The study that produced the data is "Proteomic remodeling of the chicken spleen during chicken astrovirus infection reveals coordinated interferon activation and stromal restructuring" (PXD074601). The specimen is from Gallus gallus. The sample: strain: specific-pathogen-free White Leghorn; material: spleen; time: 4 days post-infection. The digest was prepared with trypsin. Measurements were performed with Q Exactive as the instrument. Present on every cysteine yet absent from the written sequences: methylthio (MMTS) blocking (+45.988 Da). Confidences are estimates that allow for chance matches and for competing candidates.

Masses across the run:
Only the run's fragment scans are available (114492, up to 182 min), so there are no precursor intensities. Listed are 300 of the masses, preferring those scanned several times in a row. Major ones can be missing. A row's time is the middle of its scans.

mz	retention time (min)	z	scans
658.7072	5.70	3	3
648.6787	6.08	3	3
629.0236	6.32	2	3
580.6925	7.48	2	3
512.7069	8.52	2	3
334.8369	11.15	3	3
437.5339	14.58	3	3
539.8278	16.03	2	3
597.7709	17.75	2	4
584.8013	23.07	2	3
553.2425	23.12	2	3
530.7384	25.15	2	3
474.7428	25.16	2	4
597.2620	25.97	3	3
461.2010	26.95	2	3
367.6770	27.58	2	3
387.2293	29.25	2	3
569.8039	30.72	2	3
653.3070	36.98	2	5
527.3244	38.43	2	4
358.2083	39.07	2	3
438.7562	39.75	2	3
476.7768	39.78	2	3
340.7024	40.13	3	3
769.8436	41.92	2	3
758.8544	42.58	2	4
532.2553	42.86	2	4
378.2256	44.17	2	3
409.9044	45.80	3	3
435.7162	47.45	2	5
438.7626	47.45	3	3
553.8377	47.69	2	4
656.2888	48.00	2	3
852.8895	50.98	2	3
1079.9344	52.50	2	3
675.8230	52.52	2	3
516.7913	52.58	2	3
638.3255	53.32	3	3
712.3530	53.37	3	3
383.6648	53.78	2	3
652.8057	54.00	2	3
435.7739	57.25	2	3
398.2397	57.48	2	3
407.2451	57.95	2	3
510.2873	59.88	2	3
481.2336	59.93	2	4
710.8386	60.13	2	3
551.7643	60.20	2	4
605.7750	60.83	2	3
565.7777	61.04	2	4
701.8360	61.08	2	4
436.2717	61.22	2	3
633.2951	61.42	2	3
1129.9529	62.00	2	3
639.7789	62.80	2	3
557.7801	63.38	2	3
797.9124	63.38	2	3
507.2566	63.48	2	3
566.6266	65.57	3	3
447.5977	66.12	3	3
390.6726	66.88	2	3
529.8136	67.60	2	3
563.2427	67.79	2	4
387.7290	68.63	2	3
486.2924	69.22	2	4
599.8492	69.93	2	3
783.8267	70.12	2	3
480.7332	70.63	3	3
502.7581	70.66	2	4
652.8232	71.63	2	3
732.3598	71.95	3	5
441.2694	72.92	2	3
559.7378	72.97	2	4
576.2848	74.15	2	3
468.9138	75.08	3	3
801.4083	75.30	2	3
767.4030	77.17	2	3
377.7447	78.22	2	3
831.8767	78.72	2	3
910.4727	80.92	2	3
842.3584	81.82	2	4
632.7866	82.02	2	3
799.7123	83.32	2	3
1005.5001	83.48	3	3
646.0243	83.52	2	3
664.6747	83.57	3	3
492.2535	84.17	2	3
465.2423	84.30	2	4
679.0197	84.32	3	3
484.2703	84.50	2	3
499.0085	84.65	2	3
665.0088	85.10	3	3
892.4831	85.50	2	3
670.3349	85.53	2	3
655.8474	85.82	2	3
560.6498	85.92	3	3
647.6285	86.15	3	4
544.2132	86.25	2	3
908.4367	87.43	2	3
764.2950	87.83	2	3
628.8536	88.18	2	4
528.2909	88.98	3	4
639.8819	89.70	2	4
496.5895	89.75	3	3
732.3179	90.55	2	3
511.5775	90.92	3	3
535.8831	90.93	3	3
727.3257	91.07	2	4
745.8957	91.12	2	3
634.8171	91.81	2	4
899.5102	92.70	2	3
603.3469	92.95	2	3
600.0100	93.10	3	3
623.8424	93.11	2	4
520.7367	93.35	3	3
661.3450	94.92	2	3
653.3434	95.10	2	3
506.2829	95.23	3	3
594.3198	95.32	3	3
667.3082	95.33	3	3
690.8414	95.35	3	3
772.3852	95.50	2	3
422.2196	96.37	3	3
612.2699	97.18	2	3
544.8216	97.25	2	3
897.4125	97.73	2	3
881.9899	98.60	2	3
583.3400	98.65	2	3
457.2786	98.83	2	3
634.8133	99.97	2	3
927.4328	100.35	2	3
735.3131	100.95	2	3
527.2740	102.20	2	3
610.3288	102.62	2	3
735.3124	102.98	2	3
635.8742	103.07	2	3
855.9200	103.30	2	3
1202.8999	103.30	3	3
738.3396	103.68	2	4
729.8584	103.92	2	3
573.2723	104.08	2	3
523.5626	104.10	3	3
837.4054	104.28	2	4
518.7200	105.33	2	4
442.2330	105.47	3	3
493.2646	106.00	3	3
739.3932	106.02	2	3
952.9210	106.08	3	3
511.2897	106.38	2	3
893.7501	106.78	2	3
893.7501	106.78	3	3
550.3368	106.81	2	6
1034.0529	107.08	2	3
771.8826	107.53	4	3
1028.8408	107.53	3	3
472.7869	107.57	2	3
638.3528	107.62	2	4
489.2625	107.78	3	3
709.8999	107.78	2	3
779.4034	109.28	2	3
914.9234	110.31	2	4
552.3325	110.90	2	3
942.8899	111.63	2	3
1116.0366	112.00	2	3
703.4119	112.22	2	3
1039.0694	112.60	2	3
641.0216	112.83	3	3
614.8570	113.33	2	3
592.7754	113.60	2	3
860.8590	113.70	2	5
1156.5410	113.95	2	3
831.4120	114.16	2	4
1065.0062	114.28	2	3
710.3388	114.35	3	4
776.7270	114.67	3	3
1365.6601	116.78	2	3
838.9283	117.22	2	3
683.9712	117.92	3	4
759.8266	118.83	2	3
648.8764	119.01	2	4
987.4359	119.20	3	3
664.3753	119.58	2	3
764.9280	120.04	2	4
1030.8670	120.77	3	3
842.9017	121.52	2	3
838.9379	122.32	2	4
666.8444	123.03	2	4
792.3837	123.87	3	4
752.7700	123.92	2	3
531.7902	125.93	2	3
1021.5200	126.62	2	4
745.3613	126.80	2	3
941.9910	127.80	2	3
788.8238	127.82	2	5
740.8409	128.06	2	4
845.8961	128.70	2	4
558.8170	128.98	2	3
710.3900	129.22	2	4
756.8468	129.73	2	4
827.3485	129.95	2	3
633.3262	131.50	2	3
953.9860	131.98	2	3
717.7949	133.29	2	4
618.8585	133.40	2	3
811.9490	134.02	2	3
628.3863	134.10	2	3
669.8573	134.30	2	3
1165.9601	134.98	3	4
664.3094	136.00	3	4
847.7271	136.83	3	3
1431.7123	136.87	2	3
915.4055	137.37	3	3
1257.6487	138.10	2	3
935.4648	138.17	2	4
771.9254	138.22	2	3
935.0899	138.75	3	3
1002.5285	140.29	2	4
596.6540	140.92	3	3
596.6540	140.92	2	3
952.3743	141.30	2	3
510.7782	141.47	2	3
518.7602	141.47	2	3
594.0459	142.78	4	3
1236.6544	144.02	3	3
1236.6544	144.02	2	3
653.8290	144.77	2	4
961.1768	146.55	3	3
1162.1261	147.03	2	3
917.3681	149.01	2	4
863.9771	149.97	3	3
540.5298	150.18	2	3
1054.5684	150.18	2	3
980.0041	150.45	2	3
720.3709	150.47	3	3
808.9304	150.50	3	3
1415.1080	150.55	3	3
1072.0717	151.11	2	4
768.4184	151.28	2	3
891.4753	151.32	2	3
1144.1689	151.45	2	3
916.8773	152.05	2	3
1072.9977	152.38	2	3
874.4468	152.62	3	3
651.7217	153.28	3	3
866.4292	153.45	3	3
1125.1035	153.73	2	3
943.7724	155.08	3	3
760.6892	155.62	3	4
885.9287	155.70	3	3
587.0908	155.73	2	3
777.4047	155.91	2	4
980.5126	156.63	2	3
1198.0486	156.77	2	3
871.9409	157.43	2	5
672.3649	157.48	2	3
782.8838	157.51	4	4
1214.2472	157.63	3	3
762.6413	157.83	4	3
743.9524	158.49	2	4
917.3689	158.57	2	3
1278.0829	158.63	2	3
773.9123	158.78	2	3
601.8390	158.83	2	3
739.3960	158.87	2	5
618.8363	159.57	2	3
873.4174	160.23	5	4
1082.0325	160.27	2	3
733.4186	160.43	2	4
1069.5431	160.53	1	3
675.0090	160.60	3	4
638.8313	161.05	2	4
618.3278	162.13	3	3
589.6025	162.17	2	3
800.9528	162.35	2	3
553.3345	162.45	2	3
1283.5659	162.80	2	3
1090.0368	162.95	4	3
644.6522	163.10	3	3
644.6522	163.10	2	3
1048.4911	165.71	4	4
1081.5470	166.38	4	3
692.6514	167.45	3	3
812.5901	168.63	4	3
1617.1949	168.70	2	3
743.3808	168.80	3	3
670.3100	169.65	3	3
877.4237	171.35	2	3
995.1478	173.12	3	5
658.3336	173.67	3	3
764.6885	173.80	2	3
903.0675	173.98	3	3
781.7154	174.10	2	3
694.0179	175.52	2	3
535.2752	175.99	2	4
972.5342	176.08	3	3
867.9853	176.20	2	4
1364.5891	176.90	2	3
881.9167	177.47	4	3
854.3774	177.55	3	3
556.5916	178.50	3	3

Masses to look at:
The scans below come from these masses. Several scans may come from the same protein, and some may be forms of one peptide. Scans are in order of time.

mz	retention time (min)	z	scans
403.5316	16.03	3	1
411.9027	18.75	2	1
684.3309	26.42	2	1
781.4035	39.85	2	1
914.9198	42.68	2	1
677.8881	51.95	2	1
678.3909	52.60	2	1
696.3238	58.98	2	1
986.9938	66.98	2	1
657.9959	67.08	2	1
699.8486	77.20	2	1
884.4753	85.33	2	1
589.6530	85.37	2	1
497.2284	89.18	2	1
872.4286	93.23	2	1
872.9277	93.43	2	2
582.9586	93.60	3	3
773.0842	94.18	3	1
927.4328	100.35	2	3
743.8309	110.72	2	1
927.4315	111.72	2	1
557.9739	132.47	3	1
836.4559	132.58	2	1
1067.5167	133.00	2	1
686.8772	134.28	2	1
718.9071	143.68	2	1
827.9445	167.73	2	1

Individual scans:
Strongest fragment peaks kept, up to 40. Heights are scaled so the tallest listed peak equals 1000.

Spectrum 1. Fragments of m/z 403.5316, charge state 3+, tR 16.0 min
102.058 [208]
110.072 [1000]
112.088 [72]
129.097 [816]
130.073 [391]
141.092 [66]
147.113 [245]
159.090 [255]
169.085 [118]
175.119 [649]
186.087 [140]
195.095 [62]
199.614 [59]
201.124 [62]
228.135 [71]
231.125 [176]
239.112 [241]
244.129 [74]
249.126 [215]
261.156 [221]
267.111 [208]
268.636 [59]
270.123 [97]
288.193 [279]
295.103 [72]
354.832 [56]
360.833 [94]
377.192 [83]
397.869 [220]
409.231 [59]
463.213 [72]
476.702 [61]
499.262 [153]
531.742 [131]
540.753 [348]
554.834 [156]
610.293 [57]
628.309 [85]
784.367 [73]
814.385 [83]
Annotated peaks: 147.113 y1 +K, 261.156 y2 +N, 199.614 y3(2+) +H, 499.262 y4 +T, 628.309 y5 +E, 814.385 y6 +W, 540.753 y8(2+) +HE, 360.833 y8(3+), 531.742 b8(2+), 244.129 y2-17, 610.293 y5-18, 463.213 y7-18(2+), 377.192 b3-18, 110.072 H immonium, 159.090 W immonium
Best match: KHEWETHNK
ID confidence: confident
From: Spectrin beta chain (SPTBN1, A0A1D5PJY1)

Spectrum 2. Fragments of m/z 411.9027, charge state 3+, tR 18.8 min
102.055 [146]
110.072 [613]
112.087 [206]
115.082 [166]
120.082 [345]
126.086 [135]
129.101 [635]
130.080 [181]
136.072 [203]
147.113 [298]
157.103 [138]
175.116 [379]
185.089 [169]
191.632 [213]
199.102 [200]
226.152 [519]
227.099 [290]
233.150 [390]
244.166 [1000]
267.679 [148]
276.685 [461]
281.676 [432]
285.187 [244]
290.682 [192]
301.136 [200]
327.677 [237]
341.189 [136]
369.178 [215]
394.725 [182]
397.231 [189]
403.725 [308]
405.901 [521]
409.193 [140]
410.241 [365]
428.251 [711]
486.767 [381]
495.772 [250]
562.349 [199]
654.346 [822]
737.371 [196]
Annotated peaks: 147.113 y1 +K, 244.166 y2 +P, 428.251 y4 +PS, 654.346 y6 +PE, 327.677 y6(2+), 191.632 b3(2+) +RKP, 290.682 b5(2+) +PT, 403.725 b7(2+) +PE, 495.772 b9(2+) +PS, 129.101 y1-18, 410.241 y4-18, 562.349 b5-18, 281.676 b5-18(2+), 394.725 b7-18(2+), 486.767 b9-18(2+), 405.901 p-18(3+), 102.055 E immonium, 112.087 R-17 immonium
Best match: RKPPTPEPSPK
ID confidence: confident
From: Spectrin beta chain (SPTBN1, A0A1D5PJY1)

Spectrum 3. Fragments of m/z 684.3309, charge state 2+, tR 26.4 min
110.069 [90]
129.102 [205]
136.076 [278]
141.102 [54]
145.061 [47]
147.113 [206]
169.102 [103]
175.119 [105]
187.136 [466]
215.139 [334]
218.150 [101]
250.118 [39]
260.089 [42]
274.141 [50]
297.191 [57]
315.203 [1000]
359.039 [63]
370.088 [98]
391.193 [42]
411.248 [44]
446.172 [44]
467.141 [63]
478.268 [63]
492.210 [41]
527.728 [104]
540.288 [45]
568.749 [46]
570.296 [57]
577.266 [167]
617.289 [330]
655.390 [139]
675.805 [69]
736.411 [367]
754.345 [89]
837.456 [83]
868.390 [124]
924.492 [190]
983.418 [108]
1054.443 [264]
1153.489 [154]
Annotated peaks: 175.119 y1 +R, 391.193 y3 +SE, 617.289 y5 +PE, 754.345 y6 +H, 868.390 y7 +N, 983.418 y8 +D, 492.210 y8(2+), 1054.443 y9 +A, 527.728 y9(2+), 577.266 y10(2+) +V, 215.139 b2 +TL, 568.749 y10-17(2+), 675.805 p-17(2+), 110.069 H immonium
Best match: TLVADNHPESER
ID confidence: confident
From: Spectrin beta chain (SPTBN1, A0A1D5PJY1)

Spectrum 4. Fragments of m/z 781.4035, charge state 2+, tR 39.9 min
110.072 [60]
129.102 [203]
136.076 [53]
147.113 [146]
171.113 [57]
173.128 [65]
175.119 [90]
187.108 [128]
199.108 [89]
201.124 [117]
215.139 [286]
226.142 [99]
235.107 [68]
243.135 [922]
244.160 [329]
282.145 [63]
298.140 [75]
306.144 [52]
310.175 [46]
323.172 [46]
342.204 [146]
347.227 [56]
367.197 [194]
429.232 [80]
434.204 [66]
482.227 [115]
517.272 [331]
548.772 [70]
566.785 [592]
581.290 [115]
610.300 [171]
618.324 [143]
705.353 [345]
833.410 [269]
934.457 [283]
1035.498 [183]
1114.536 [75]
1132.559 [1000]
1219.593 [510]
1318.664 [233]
Annotated peaks: 175.119 y1 +R, 517.272 y5, 618.324 y6 +T, 705.353 y7 +S, 833.410 y8 +Q, 934.457 y9 +T, 1035.498 y10 +T, 1132.559 y11 +P, 566.785 y11(2+), 1219.593 y12 +S, 610.300 y12(2+), 1318.664 y13 +V, 243.135 b2 +IE, 342.204 b3 +V, 429.232 b4 +S, 1114.536 y11-18, 215.139 a2, 171.113 internal PT-28, 187.108 internal VS, 199.108 internal PT
Best match: IEVSPTTQSTPASSR with an M+1 precursor
ID confidence: probable
From: Spectrin beta chain (SPTBN1, A0A1D5PJY1)

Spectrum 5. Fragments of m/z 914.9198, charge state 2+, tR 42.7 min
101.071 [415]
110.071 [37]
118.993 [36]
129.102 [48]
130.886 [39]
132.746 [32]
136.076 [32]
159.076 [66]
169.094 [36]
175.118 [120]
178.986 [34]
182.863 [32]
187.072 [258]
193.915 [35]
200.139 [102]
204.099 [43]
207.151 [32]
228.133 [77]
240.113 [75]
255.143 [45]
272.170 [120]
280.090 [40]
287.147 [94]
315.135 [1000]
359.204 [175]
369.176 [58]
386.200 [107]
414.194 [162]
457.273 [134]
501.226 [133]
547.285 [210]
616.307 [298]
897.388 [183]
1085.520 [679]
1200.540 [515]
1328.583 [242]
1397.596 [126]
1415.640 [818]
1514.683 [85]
Annotated peaks: 175.118 y1 +R, 272.170 y2 +P, 359.204 y3 +S, 616.307 y5 +QE, 1085.520 y10, 1200.540 y11 +N(+0.98), 1328.583 y12 +Q, 1415.640 y13 +S, 1514.683 y14 +V, 187.072 b2 +GE, 315.135 b3 +Q, 414.194 b4 +V, 501.226 b5 +S, 255.143 y2-17, 1397.596 y13-18, 897.388 b9-17, 159.076 a2, 386.200 a4, 200.139 internal QV-28, 228.133 internal QV, 101.071 Q immonium
Best match: GEQVSQN(+0.98)GLPSDQESPR
ID confidence: confident
From: Spectrin beta chain (SPTBN1, A0A1D5PJY1)

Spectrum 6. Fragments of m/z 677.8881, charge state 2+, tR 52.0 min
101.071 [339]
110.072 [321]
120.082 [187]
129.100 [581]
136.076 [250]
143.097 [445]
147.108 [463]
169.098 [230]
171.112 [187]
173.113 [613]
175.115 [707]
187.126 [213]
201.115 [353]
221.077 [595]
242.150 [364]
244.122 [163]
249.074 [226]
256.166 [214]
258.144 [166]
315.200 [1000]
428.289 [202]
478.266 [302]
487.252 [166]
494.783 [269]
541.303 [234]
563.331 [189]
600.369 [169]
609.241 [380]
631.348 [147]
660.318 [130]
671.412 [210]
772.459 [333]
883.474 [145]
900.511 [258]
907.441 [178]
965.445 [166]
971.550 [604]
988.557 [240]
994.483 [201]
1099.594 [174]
Annotated peaks: 315.200 y3 +PAK, 428.289 y4 +L, 600.369 y6 +AT, 671.412 y7 +A, 772.459 y8 +T, 900.511 y9 +Q, 971.550 y10 +A, 1099.594 y11 +Q, 256.166 b3 +AAI, 883.474 y9-17, 541.303 y11-18(2+), 101.071 Q immonium
Best match: AAIQAQTAATLPAK
ID confidence: confident
From: Spectrin beta chain (SPTBN1, A0A1D5PJY1)

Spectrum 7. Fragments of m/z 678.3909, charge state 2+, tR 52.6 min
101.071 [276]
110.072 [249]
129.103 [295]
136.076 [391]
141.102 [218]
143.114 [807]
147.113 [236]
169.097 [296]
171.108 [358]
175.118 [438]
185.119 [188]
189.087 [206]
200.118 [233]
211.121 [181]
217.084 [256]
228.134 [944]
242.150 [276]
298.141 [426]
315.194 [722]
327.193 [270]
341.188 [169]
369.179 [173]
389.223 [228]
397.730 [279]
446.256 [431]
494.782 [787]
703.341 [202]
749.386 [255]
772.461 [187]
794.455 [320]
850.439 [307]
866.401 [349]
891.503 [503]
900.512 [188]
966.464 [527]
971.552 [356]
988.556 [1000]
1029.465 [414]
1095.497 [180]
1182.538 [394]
Annotated peaks: 147.113 y1 +K, 772.461 y8, 900.512 y9 +Q, 971.552 y10 +A, 129.103 y1-18, 101.071 Q immonium
Best match: AAIQAQTAATLPAK with an M+1 precursor
ID confidence: probable
From: Spectrin beta chain (SPTBN1, A0A1D5PJY1)

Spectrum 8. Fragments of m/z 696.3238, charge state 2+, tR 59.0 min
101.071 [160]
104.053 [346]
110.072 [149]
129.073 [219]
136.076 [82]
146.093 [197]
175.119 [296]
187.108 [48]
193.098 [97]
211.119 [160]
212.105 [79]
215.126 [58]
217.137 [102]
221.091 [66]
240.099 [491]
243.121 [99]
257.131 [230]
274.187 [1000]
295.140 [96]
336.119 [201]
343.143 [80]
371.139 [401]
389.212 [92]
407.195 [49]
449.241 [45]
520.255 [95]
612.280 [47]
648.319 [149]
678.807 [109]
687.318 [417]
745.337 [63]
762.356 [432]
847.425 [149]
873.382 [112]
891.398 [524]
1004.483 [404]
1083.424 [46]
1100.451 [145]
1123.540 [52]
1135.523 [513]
Annotated peaks: 175.119 y1 +R, 274.187 y2 +V, 389.212 y3 +D, 520.255 y4 +M, 648.319 y5 +Q, 762.356 y6 +N, 891.398 y7 +E, 1004.483 y8 +L, 1135.523 y9 +M, 745.337 y6-17, 873.382 y7-18, 240.099 b2-17, 371.139 b3-17, 612.280 b5-18, 1100.451 b9-18, 101.071 a1, 687.318 p-18(2+), 104.053 M immonium
Best match: QQMLENQMDVR
ID confidence: confident
From: Spectrin beta chain (SPTBN1, A0A1D5PJY1)

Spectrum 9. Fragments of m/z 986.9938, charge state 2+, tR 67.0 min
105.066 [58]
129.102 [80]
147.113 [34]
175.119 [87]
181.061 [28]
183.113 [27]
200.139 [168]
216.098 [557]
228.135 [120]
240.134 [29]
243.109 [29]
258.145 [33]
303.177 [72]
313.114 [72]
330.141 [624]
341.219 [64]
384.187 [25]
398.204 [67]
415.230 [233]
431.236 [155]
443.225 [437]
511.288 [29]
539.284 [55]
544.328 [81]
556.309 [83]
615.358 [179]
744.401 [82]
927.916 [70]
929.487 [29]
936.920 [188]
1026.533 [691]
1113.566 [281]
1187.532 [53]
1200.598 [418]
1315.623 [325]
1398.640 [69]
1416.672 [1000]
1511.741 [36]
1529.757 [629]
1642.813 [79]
Annotated peaks: 175.119 y1 +R, 303.177 y2 +Q, 431.236 y3 +Q, 615.358 y5 +AI, 744.401 y6 +E, 929.487 y8 +NA, 1026.533 y9 +P, 1113.566 y10 +S, 1200.598 y11 +S, 1315.623 y12 +D, 1416.672 y13 +T, 1529.757 y14 +I, 216.098 b2 +SQ, 330.141 b3 +N, 443.225 b4 +I, 556.309 b5 +I, 1511.741 y14-18, 313.114 b3-17, 539.284 b5-17, 415.230 a4, 200.139 internal NI-28, 228.135 internal NI, 243.109 internal QN, 341.219 internal NII
Best match: SQNIITDSSPNAEAIQQR with an M+1 precursor
ID confidence: confident
From: Spectrin beta chain (SPTBN1, A0A1D5PJY1)

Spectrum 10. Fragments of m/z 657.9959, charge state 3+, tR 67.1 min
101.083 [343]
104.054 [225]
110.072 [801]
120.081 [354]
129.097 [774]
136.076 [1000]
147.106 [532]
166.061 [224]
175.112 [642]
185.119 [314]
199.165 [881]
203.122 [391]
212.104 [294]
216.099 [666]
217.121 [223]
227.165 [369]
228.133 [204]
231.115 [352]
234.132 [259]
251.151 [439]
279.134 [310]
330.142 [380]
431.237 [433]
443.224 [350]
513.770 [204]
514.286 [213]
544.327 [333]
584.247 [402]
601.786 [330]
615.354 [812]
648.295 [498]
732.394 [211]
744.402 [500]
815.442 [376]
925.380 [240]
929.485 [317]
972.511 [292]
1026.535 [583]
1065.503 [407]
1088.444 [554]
Annotated peaks: 431.237 y3 +QQR, 544.327 y4 +I, 615.354 y5 +A, 744.402 y6 +E, 815.442 y7 +A, 929.485 y8 +N, 1026.535 y9 +P, 513.770 y9(2+), 216.099 b2 +SQ, 330.142 b3 +N, 443.224 b4 +I
Best match: SQNIITDSSPNAEAIQQR
ID confidence: confident
From: Spectrin beta chain (SPTBN1, A0A1D5PJY1)

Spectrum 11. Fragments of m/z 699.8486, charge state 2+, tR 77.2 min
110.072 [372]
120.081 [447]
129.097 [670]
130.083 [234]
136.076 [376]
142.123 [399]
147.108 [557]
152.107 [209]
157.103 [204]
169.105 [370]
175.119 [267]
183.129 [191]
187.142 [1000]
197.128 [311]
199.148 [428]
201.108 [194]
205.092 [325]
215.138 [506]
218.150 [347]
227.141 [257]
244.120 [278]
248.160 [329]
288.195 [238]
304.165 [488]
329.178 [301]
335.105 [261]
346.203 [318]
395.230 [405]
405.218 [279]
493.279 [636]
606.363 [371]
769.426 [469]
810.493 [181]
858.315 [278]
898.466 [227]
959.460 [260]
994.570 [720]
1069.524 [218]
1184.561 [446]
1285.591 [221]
Annotated peaks: 218.150 y2 +AK, 346.203 y3 +Q, 493.279 y4 +F, 606.363 y5 +L, 769.426 y6 +Y, 898.466 y7 +E, 1069.524 y9 +GN, 1184.561 y10 +D, 1285.591 y11 +T, 215.138 b2 +LT, 329.178 y3-17, 197.128 b2-18, 187.142 a2, 120.081 F immonium, 136.076 Y immonium
Best match: LTDGNEYLFQAK
ID confidence: confident
From: Spectrin beta chain (SPTBN1, A0A1D5PJY1)

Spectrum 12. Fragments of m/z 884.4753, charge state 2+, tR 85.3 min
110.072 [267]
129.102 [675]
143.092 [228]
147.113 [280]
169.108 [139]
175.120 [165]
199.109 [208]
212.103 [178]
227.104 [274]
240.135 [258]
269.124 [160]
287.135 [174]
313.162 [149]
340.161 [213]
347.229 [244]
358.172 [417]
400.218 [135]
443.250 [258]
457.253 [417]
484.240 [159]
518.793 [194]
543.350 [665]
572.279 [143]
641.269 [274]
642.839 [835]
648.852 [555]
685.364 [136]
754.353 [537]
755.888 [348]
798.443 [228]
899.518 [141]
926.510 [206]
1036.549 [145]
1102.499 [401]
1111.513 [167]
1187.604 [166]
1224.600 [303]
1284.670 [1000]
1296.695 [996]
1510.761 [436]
Annotated peaks: 147.113 y1 +K, 347.229 y3 +SL, 543.350 y5 +PV, 899.518 y8 +NEI, 518.793 y9(2+) +H, 1296.695 y11 +PY, 648.852 y11(2+), 358.172 b5, 1111.513 b11, 1224.600 b12 +I, 129.102 y1-18, 340.161 b5-18, 287.135 internal AASG, 641.269 internal PYHNE, 754.353 internal PYHNEI, 110.072 H immonium
Best match: AAASGIPYHNEIPVSLK with an M+1 precursor
ID confidence: confident
From: Spectrin beta chain (SPTBN1, A0A1D5PJY1)

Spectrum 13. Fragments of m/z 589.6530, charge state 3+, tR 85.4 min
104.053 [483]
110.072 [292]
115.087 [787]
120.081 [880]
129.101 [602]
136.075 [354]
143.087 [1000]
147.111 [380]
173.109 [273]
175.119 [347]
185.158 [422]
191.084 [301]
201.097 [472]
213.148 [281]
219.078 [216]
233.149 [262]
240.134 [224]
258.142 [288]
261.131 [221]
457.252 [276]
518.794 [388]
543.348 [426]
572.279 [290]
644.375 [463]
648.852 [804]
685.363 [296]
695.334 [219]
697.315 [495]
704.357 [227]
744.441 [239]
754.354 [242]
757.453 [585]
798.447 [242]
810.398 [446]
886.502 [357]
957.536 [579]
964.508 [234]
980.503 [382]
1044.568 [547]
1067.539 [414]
Annotated peaks: 147.111 y1 +K, 543.348 y5, 518.794 y9(2+), 648.852 y11(2+) +PY, 129.101 y1-18, 115.087 a2, 754.354 internal PYHNEI, 110.072 H immonium, 136.075 Y immonium
Best match: AAASGIPYHNEIPVSLK
ID confidence: probable
From: Spectrin beta chain (SPTBN1, A0A1D5PJY1)
Likely co-fragmented peptide: MSAEINEIIR (2+, m/z 588.31): 175.119 y1, 219.078 b2, 644.375 y5, 757.453 y6, 886.502 y7, 957.536 y8, 1044.568 y9

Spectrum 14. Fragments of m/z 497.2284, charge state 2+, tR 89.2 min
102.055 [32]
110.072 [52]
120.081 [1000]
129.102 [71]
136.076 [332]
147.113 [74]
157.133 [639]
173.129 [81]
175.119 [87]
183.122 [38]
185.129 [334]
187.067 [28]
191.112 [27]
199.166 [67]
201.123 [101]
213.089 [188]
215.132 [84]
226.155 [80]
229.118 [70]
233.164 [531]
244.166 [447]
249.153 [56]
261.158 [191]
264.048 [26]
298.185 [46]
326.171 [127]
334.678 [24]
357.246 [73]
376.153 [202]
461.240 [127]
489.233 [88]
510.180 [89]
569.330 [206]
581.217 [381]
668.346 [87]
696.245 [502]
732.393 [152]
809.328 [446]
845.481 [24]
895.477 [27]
Annotated peaks: 175.119 y1 +R, 510.180 y4 +CEG, 581.217 y5 +A, 696.245 y6 +D, 809.328 y7 +L, 185.129 b2 +AL, 157.133 a2, 102.055 E immonium
Best match: ALLDACEGR
ID confidence: confident
From: Spectrin beta chain (SPTBN1, A0A1D5PJY1)

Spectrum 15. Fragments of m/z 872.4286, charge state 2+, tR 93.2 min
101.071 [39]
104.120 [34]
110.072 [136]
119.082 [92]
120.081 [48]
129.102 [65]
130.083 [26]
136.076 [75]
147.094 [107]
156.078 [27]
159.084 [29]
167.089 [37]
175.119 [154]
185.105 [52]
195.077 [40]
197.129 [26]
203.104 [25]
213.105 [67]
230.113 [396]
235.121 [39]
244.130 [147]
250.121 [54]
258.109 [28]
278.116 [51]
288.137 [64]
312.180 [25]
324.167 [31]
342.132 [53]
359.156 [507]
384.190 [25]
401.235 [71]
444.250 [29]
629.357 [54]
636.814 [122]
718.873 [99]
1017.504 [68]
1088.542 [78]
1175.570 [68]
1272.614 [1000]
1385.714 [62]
Annotated peaks: 175.119 y1 +R, 312.180 y2 +H, 629.357 y5 +GFL, 1017.504 y8 +QME, 1088.542 y9 +A, 1175.570 y10 +S, 1272.614 y11 +P, 636.814 y11(2+), 1385.714 y12 +I, 230.113 b2 +TQ, 359.156 b3 +E, 342.132 b3-17, 258.109 internal QE, 384.190 internal PSAQ, 101.071 Q immonium, 110.072 H immonium, 120.081 F immonium
Best match: TQEIPSAQMEGFLHR
ID confidence: confident
From: Spectrin beta chain (SPTBN1, A0A1D5PJY1)

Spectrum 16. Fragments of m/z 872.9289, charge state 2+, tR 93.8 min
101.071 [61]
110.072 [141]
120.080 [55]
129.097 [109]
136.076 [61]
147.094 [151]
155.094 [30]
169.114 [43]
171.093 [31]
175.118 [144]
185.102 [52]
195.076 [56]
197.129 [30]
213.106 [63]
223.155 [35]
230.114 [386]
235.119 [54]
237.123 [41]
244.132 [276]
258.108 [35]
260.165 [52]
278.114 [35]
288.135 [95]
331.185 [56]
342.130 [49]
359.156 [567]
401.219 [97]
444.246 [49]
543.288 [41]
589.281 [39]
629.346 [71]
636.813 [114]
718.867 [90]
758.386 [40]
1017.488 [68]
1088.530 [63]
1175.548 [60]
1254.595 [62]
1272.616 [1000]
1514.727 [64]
Annotated peaks: 175.118 y1 +R, 629.346 y5, 758.386 y6 +E, 1017.488 y8 +QM, 1088.530 y9 +A, 1175.548 y10 +S, 1272.616 y11 +P, 636.813 y11(2+), 1514.727 y13 +EI, 230.114 b2 +TQ, 359.156 b3 +E, 1254.595 y11-18, 342.130 b3-17, 258.108 internal QE, 101.071 Q immonium, 110.072 H immonium, 120.080 F immonium
Best match: TQEIPSAQMEGFLHR with an M+1 precursor
ID confidence: confident
From: Spectrin beta chain (SPTBN1, A0A1D5PJY1)

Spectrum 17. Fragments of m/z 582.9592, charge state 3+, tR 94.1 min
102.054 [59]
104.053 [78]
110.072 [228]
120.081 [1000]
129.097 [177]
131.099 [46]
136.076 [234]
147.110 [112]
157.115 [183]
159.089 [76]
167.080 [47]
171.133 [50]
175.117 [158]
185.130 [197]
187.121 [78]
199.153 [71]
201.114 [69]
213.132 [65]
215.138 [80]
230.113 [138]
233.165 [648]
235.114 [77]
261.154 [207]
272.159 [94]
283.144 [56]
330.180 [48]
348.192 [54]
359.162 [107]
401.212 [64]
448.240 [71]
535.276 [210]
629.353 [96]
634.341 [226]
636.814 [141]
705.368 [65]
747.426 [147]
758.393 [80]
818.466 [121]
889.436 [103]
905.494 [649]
Annotated peaks: 175.117 y1 +R, 213.132 y3(2+) +LH, 629.353 y5 +GF, 758.393 y6 +E, 889.436 y7 +M, 636.814 y11(2+), 230.113 b2 +TQ, 359.162 b3 +E, 102.054 E immonium, 104.053 M immonium, 110.072 H immonium, 120.081 F immonium
Best match: TQEIPSAQMEGFLHR with an M+3 precursor
ID confidence: confident
From: Spectrin beta chain (SPTBN1, A0A1D5PJY1)

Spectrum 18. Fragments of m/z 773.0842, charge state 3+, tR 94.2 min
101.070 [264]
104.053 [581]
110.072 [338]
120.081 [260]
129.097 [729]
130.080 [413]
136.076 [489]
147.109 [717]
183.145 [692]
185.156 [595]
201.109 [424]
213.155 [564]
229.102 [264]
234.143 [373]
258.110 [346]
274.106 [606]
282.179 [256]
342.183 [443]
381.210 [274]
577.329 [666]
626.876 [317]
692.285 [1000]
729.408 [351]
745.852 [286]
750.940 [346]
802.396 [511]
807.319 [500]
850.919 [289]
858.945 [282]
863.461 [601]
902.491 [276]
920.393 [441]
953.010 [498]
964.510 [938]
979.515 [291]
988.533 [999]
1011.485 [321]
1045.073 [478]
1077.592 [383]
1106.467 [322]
Annotated peaks: 750.940 y13(2+), 902.491 y16(2+) +STD, 953.010 y17(2+) +T, 988.533 y18(2+) +A, 1045.073 y19(2+) +I, 729.408 y20(3+) +P, 229.102 b2 +MP, 342.183 b3 +I, 979.515 y18-18(2+), 201.109 a2, 282.179 internal PIA, 101.070 Q immonium, 104.053 M immonium, 110.072 H immonium
Best match: MPIATSTDHGHNLQTVQLLIK
ID confidence: probable
From: Spectrin beta chain (SPTBN1, A0A1D5PJY1)

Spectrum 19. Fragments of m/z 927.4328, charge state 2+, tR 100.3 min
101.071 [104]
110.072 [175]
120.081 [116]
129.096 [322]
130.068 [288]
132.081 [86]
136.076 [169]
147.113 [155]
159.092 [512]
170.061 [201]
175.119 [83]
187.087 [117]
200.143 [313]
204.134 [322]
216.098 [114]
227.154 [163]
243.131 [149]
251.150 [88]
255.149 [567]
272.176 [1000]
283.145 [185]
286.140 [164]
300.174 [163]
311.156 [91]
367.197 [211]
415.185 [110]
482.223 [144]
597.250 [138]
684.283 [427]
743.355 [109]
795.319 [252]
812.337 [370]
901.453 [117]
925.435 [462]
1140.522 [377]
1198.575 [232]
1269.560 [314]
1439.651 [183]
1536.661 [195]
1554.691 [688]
Annotated peaks: 147.113 y1 +K, 204.134 y2 +G, 367.197 y3 +Y, 482.223 y4 +D, 597.250 y5 +D, 684.283 y6 +S, 812.337 y7 +Q, 925.435 y8 +I, 1140.522 y10 +SQ, 1269.560 y11 +E, 1439.651 y13 +GL, 1554.691 y14 +N(+0.98), 300.174 b2 +WL, 795.319 y7-17, 272.176 a2, 216.098 internal SQ, 286.140 internal LN(+0.98)G, 415.185 internal N(+0.98)GLE, 101.071 Q immonium, 136.076 Y immonium, 159.092 W immonium
Best match: WLN(+0.98)GLESQIQSDDYGK
ID confidence: probable
From: Spectrin beta chain (SPTBN1, A0A1D5PJY1)

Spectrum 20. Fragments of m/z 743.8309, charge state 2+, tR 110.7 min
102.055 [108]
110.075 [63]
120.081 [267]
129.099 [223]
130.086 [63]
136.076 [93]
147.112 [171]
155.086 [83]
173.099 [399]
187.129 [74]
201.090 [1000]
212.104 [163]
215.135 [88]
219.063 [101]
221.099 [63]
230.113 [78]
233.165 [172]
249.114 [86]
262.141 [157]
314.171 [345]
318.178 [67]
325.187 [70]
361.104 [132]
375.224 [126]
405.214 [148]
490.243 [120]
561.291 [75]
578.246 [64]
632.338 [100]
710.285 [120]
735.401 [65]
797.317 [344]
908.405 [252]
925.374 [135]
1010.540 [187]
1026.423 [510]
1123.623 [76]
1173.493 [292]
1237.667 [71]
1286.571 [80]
Annotated peaks: 147.112 y1 +K, 262.141 y2 +D, 375.224 y3 +L, 561.291 y5 +AD, 710.285 y6 +C, 797.317 y7 +S, 925.374 y8 +Q, 1026.423 y9 +T, 1173.493 y10 +F, 1286.571 y11 +L, 201.090 b2 +AE, 314.171 b3 +L, 130.086 y1-17, 578.246 y10-18(2+), 212.104 internal TQ-18, 230.113 internal TQ, 102.055 E immonium, 120.081 F immonium
Best match: AELFTQSCADLDK
ID confidence: confident
From: Spectrin beta chain (SPTBN1, A0A1D5PJY1)

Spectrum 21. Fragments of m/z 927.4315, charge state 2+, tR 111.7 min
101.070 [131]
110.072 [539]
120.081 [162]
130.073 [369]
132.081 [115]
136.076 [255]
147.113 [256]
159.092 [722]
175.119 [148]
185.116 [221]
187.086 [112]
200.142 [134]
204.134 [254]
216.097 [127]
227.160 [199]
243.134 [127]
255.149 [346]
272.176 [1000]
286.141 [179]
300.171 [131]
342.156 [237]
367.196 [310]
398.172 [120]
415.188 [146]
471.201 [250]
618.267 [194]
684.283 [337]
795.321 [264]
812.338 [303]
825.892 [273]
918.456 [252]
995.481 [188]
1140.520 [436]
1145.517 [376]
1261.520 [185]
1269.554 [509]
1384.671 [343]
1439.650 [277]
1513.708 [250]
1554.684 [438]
Same precursor as scan 19, but 11 min later. Shared peaks include scan 19's y2, y3, y6, y7, y10, y11, y13 and y14.
Annotated peaks: 147.113 y1 +K, 204.134 y2 +G, 367.196 y3 +Y, 684.283 y6 +SDD, 812.338 y7 +Q, 1140.520 y10 +SQI, 1269.554 y11 +E, 1439.650 y13 +GL, 1554.684 y14 +N(+0.98), 300.171 b2 +WL, 795.321 y7-17, 398.172 b3-17, 272.176 a2, 216.097 internal SQ, 243.134 internal LE, 286.141 internal LN(+0.98)G, 101.070 Q immonium, 136.076 Y immonium, 159.092 W immonium
Best match: WLN(+0.98)GLESQIQSDDYGK
ID confidence: probable
From: Spectrin beta chain (SPTBN1, A0A1D5PJY1)

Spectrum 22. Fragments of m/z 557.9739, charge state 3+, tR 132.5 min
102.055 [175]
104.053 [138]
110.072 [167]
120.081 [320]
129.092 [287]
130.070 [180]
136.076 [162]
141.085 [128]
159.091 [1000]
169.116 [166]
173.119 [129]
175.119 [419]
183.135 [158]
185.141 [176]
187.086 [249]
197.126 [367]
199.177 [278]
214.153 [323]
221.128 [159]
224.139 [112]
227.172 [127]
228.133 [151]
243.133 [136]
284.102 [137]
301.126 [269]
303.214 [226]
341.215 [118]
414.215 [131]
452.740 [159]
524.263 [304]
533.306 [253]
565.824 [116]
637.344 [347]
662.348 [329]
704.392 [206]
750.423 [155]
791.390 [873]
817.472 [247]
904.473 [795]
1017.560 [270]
Annotated peaks: 175.119 y1 +R, 303.214 y2 +K, 533.306 y4 +TE, 662.348 y5 +E, 791.390 y6 +E, 904.473 y7 +I, 452.740 y7(2+), 1017.560 y8 +L, 565.824 y9(2+) +L, 224.139 b2-18, 524.263 b4-18, 637.344 b5-18, 750.423 b6-18, 214.153 a2, 228.133 internal NL, 243.133 internal IE, 414.215 internal LWN, 102.055 E immonium, 159.091 W immonium
Best match: QLWNLLIEETEKR
ID confidence: confident
From: Spectrin beta chain (SPTBN1, A0A1D5PJY1)

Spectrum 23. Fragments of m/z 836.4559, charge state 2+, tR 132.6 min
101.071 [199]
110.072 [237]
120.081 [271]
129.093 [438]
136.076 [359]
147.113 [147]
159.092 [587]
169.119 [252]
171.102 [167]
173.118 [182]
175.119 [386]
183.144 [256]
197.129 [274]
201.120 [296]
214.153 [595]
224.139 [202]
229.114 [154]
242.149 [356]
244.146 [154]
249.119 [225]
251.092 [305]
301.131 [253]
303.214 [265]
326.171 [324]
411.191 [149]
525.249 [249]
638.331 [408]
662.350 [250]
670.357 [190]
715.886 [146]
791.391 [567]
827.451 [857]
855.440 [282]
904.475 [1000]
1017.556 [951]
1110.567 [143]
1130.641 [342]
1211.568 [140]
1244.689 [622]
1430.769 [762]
The same neutral mass as scan 22, in a different charge state and at about the same time. The peaks in common include that scan's y1, y2, y5, y6, y7 and y8.
Annotated peaks: 175.119 y1 +R, 303.214 y2 +K, 662.350 y5 +ETE, 791.391 y6 +E, 904.475 y7 +I, 1017.556 y8 +L, 1130.641 y9 +L, 1244.689 y10 +N, 1430.769 y11 +W, 715.886 y11(2+), 242.149 b2 +QL, 224.139 b2-18, 525.249 b4-17, 638.331 b5-17, 101.071 a1, 214.153 a2, 827.451 p-18(2+), 301.131 internal WN, 159.092 W immonium
Best match: QLWNLLIEETEKR
ID confidence: confident
From: Spectrin beta chain (SPTBN1, A0A1D5PJY1)

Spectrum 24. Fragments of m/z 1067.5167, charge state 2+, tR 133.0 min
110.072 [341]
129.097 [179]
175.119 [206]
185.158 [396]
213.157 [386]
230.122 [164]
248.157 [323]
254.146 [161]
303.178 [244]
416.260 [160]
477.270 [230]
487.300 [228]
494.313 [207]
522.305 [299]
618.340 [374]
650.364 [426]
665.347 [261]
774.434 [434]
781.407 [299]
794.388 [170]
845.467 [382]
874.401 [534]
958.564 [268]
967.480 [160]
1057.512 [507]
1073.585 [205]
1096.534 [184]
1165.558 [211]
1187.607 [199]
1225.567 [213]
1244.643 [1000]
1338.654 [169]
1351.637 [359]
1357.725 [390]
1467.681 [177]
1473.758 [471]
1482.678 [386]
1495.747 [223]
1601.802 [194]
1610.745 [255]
Annotated peaks: 248.157 y2 +TK, 477.270 y4 +TQ, 665.347 y6 +ST, 794.388 y7 +E, 1165.558 y10 +EEL, 1351.637 y11 +W, 1482.678 y12 +M, 1610.745 y13 +Q, 874.401 y14(2+) +H, 522.305 b5, 650.364 b6 +Q, 781.407 b7 +M, 967.480 b8 +W, 1096.534 b9 +E, 1225.567 b10 +E, 1338.654 b11 +L, 1467.681 b12 +E, 254.146 b3-18, 1057.512 p-18(2+), 110.072 H immonium
Best match: LTGLHQMWEELESTTQTK with an M+2 precursor
ID confidence: probable
From: Spectrin beta chain (SPTBN1, A0A1D5PJY1)

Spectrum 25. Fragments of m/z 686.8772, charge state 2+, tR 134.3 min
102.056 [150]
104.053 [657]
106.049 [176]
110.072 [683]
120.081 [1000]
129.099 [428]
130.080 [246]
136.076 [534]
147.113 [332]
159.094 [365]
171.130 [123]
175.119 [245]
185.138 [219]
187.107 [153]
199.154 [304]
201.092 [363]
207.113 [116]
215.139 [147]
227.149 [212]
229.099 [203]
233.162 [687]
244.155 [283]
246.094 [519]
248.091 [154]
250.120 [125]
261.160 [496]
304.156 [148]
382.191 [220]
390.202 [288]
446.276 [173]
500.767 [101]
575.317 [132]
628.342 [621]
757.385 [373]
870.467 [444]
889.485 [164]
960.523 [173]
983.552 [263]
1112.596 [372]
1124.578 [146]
Annotated peaks: 175.119 y1 +R, 628.342 y5, 757.385 y6 +E, 870.467 y7 +L, 983.552 y8 +L, 1112.596 y9 +E, 261.160 b2 +FL, 390.202 b3 +E, 233.162 a2, 102.056 E immonium, 120.081 F immonium
Best match: FLELLEPLNER
ID confidence: confident
From: Spectrin beta chain (SPTBN1, A0A1D5PJY1)

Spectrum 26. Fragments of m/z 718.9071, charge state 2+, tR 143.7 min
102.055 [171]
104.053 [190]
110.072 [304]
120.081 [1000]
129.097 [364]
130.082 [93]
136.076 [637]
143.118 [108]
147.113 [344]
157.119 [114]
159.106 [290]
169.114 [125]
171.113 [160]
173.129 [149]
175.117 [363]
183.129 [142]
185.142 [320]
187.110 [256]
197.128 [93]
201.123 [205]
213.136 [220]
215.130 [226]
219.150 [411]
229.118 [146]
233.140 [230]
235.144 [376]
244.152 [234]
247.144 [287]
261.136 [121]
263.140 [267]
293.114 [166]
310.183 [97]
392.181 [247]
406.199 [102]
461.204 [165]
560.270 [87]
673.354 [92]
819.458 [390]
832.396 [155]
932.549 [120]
Annotated peaks: 147.113 y1 +K, 819.458 y7, 932.549 y8 +L, 263.140 b2 +VY, 392.181 b3 +E, 235.144 a2, 406.199 internal YEI, 461.204 internal PTFD, 560.270 internal PTFDV, 673.354 internal PTFDVL, 102.055 E immonium, 120.081 F immonium, 136.076 Y immonium
Best match: VYEILPTFDVLK
ID confidence: likely
From: Pannexin (PANX1, A0A1D5P0I0), if the peptide is right

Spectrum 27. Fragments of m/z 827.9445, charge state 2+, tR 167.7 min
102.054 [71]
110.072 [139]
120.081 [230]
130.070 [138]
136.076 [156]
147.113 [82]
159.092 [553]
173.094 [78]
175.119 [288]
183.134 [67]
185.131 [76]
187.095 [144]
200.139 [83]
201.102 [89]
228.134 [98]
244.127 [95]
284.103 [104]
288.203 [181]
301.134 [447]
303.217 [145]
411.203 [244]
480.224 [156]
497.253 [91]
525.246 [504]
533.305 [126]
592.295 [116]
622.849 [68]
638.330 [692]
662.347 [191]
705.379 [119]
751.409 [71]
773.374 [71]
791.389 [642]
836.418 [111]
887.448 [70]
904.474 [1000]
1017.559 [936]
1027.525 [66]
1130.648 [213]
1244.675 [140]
Relative to scan 23, the neutral mass is about 17.02 Da lighter. Shared peaks include scan 23's y1, y2, y5, y6, y7, y8, y9 and y10.
Annotated peaks: 175.119 y1 +R, 303.217 y2 +K, 533.305 y4 +TE, 662.347 y5 +E, 791.389 y6 +E, 904.474 y7 +I, 1017.559 y8 +L, 1130.648 y9 +L, 1244.675 y10 +N, 622.849 y10(2+), 411.203 b3 +(-17.03)-QLW, 525.246 b4 +N, 638.330 b5 +L, 751.409 b6 +L, 773.374 y6-18, 887.448 y7-17, 497.253 a4, 200.139 internal NL-28, 228.134 internal NL, 102.054 E immonium, 159.092 W immonium
Best match: (-17.03)-QLWNLLIEETEKR
ID confidence: confident
From: Spectrin beta chain (SPTBN1, A0A1D5PJY1)

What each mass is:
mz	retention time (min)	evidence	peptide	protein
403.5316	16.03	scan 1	KHEWETHNK	SPTBN1
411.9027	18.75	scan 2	RKPPTPEPSPK	SPTBN1
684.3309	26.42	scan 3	TLVADNHPESER	SPTBN1
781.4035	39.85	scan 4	IEVSPTTQSTPASSR with an M+1 precursor	SPTBN1
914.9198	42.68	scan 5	GEQVSQN(+0.98)GLPSDQESPR	SPTBN1
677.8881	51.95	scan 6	AAIQAQTAATLPAK	SPTBN1
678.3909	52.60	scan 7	AAIQAQTAATLPAK with an M+1 precursor	SPTBN1
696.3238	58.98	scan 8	QQMLENQMDVR	SPTBN1
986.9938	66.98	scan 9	SQNIITDSSPNAEAIQQR with an M+1 precursor	SPTBN1
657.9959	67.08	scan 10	SQNIITDSSPNAEAIQQR	SPTBN1
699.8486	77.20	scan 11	LTDGNEYLFQAK	SPTBN1
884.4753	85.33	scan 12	AAASGIPYHNEIPVSLK with an M+1 precursor	SPTBN1
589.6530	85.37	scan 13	AAASGIPYHNEIPVSLK	SPTBN1
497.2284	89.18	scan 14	ALLDACEGR	SPTBN1
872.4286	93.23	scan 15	TQEIPSAQMEGFLHR	SPTBN1
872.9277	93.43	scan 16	TQEIPSAQMEGFLHR with an M+1 precursor	SPTBN1
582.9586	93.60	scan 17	TQEIPSAQMEGFLHR with an M+3 precursor	SPTBN1
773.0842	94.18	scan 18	MPIATSTDHGHNLQTVQLLIK	SPTBN1
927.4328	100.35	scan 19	WLN(+0.98)GLESQIQSDDYGK	SPTBN1
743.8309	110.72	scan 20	AELFTQSCADLDK	SPTBN1
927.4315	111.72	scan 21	WLN(+0.98)GLESQIQSDDYGK	SPTBN1
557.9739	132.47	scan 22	QLWNLLIEETEKR	SPTBN1
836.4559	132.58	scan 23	QLWNLLIEETEKR	SPTBN1
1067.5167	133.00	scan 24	LTGLHQMWEELESTTQTK with an M+2 precursor	SPTBN1
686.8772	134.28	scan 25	FLELLEPLNER	SPTBN1
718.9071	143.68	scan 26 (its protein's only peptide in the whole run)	VYEILPTFDVLK (uncertain)	PANX1, if the peptide is right (rests on one peptide)
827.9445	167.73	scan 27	(-17.03)-QLWNLLIEETEKR	SPTBN1

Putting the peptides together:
- Scans 1, 2, 3, 4, 5, 6, 7, 8, 9, 10, 11, 12, 13, 14, 15, 16, 17, 18, 19, 20, 21, 22, 23, 24, 25 and 27: 18 peptides of Spectrin beta chain (SPTBN1, A0A1D5PJY1). These scans cover residues 1355-1372, 1382-1410, 1422-1432, 1467-1477, 1505-1525, 1548-1565, 1571-1583, 1656-1667, 1894-1902, 2097-2107, 2123-2139, 2177-2214, 2241-2257, 2278-2289 and 2310-2324 of its 2362 residues.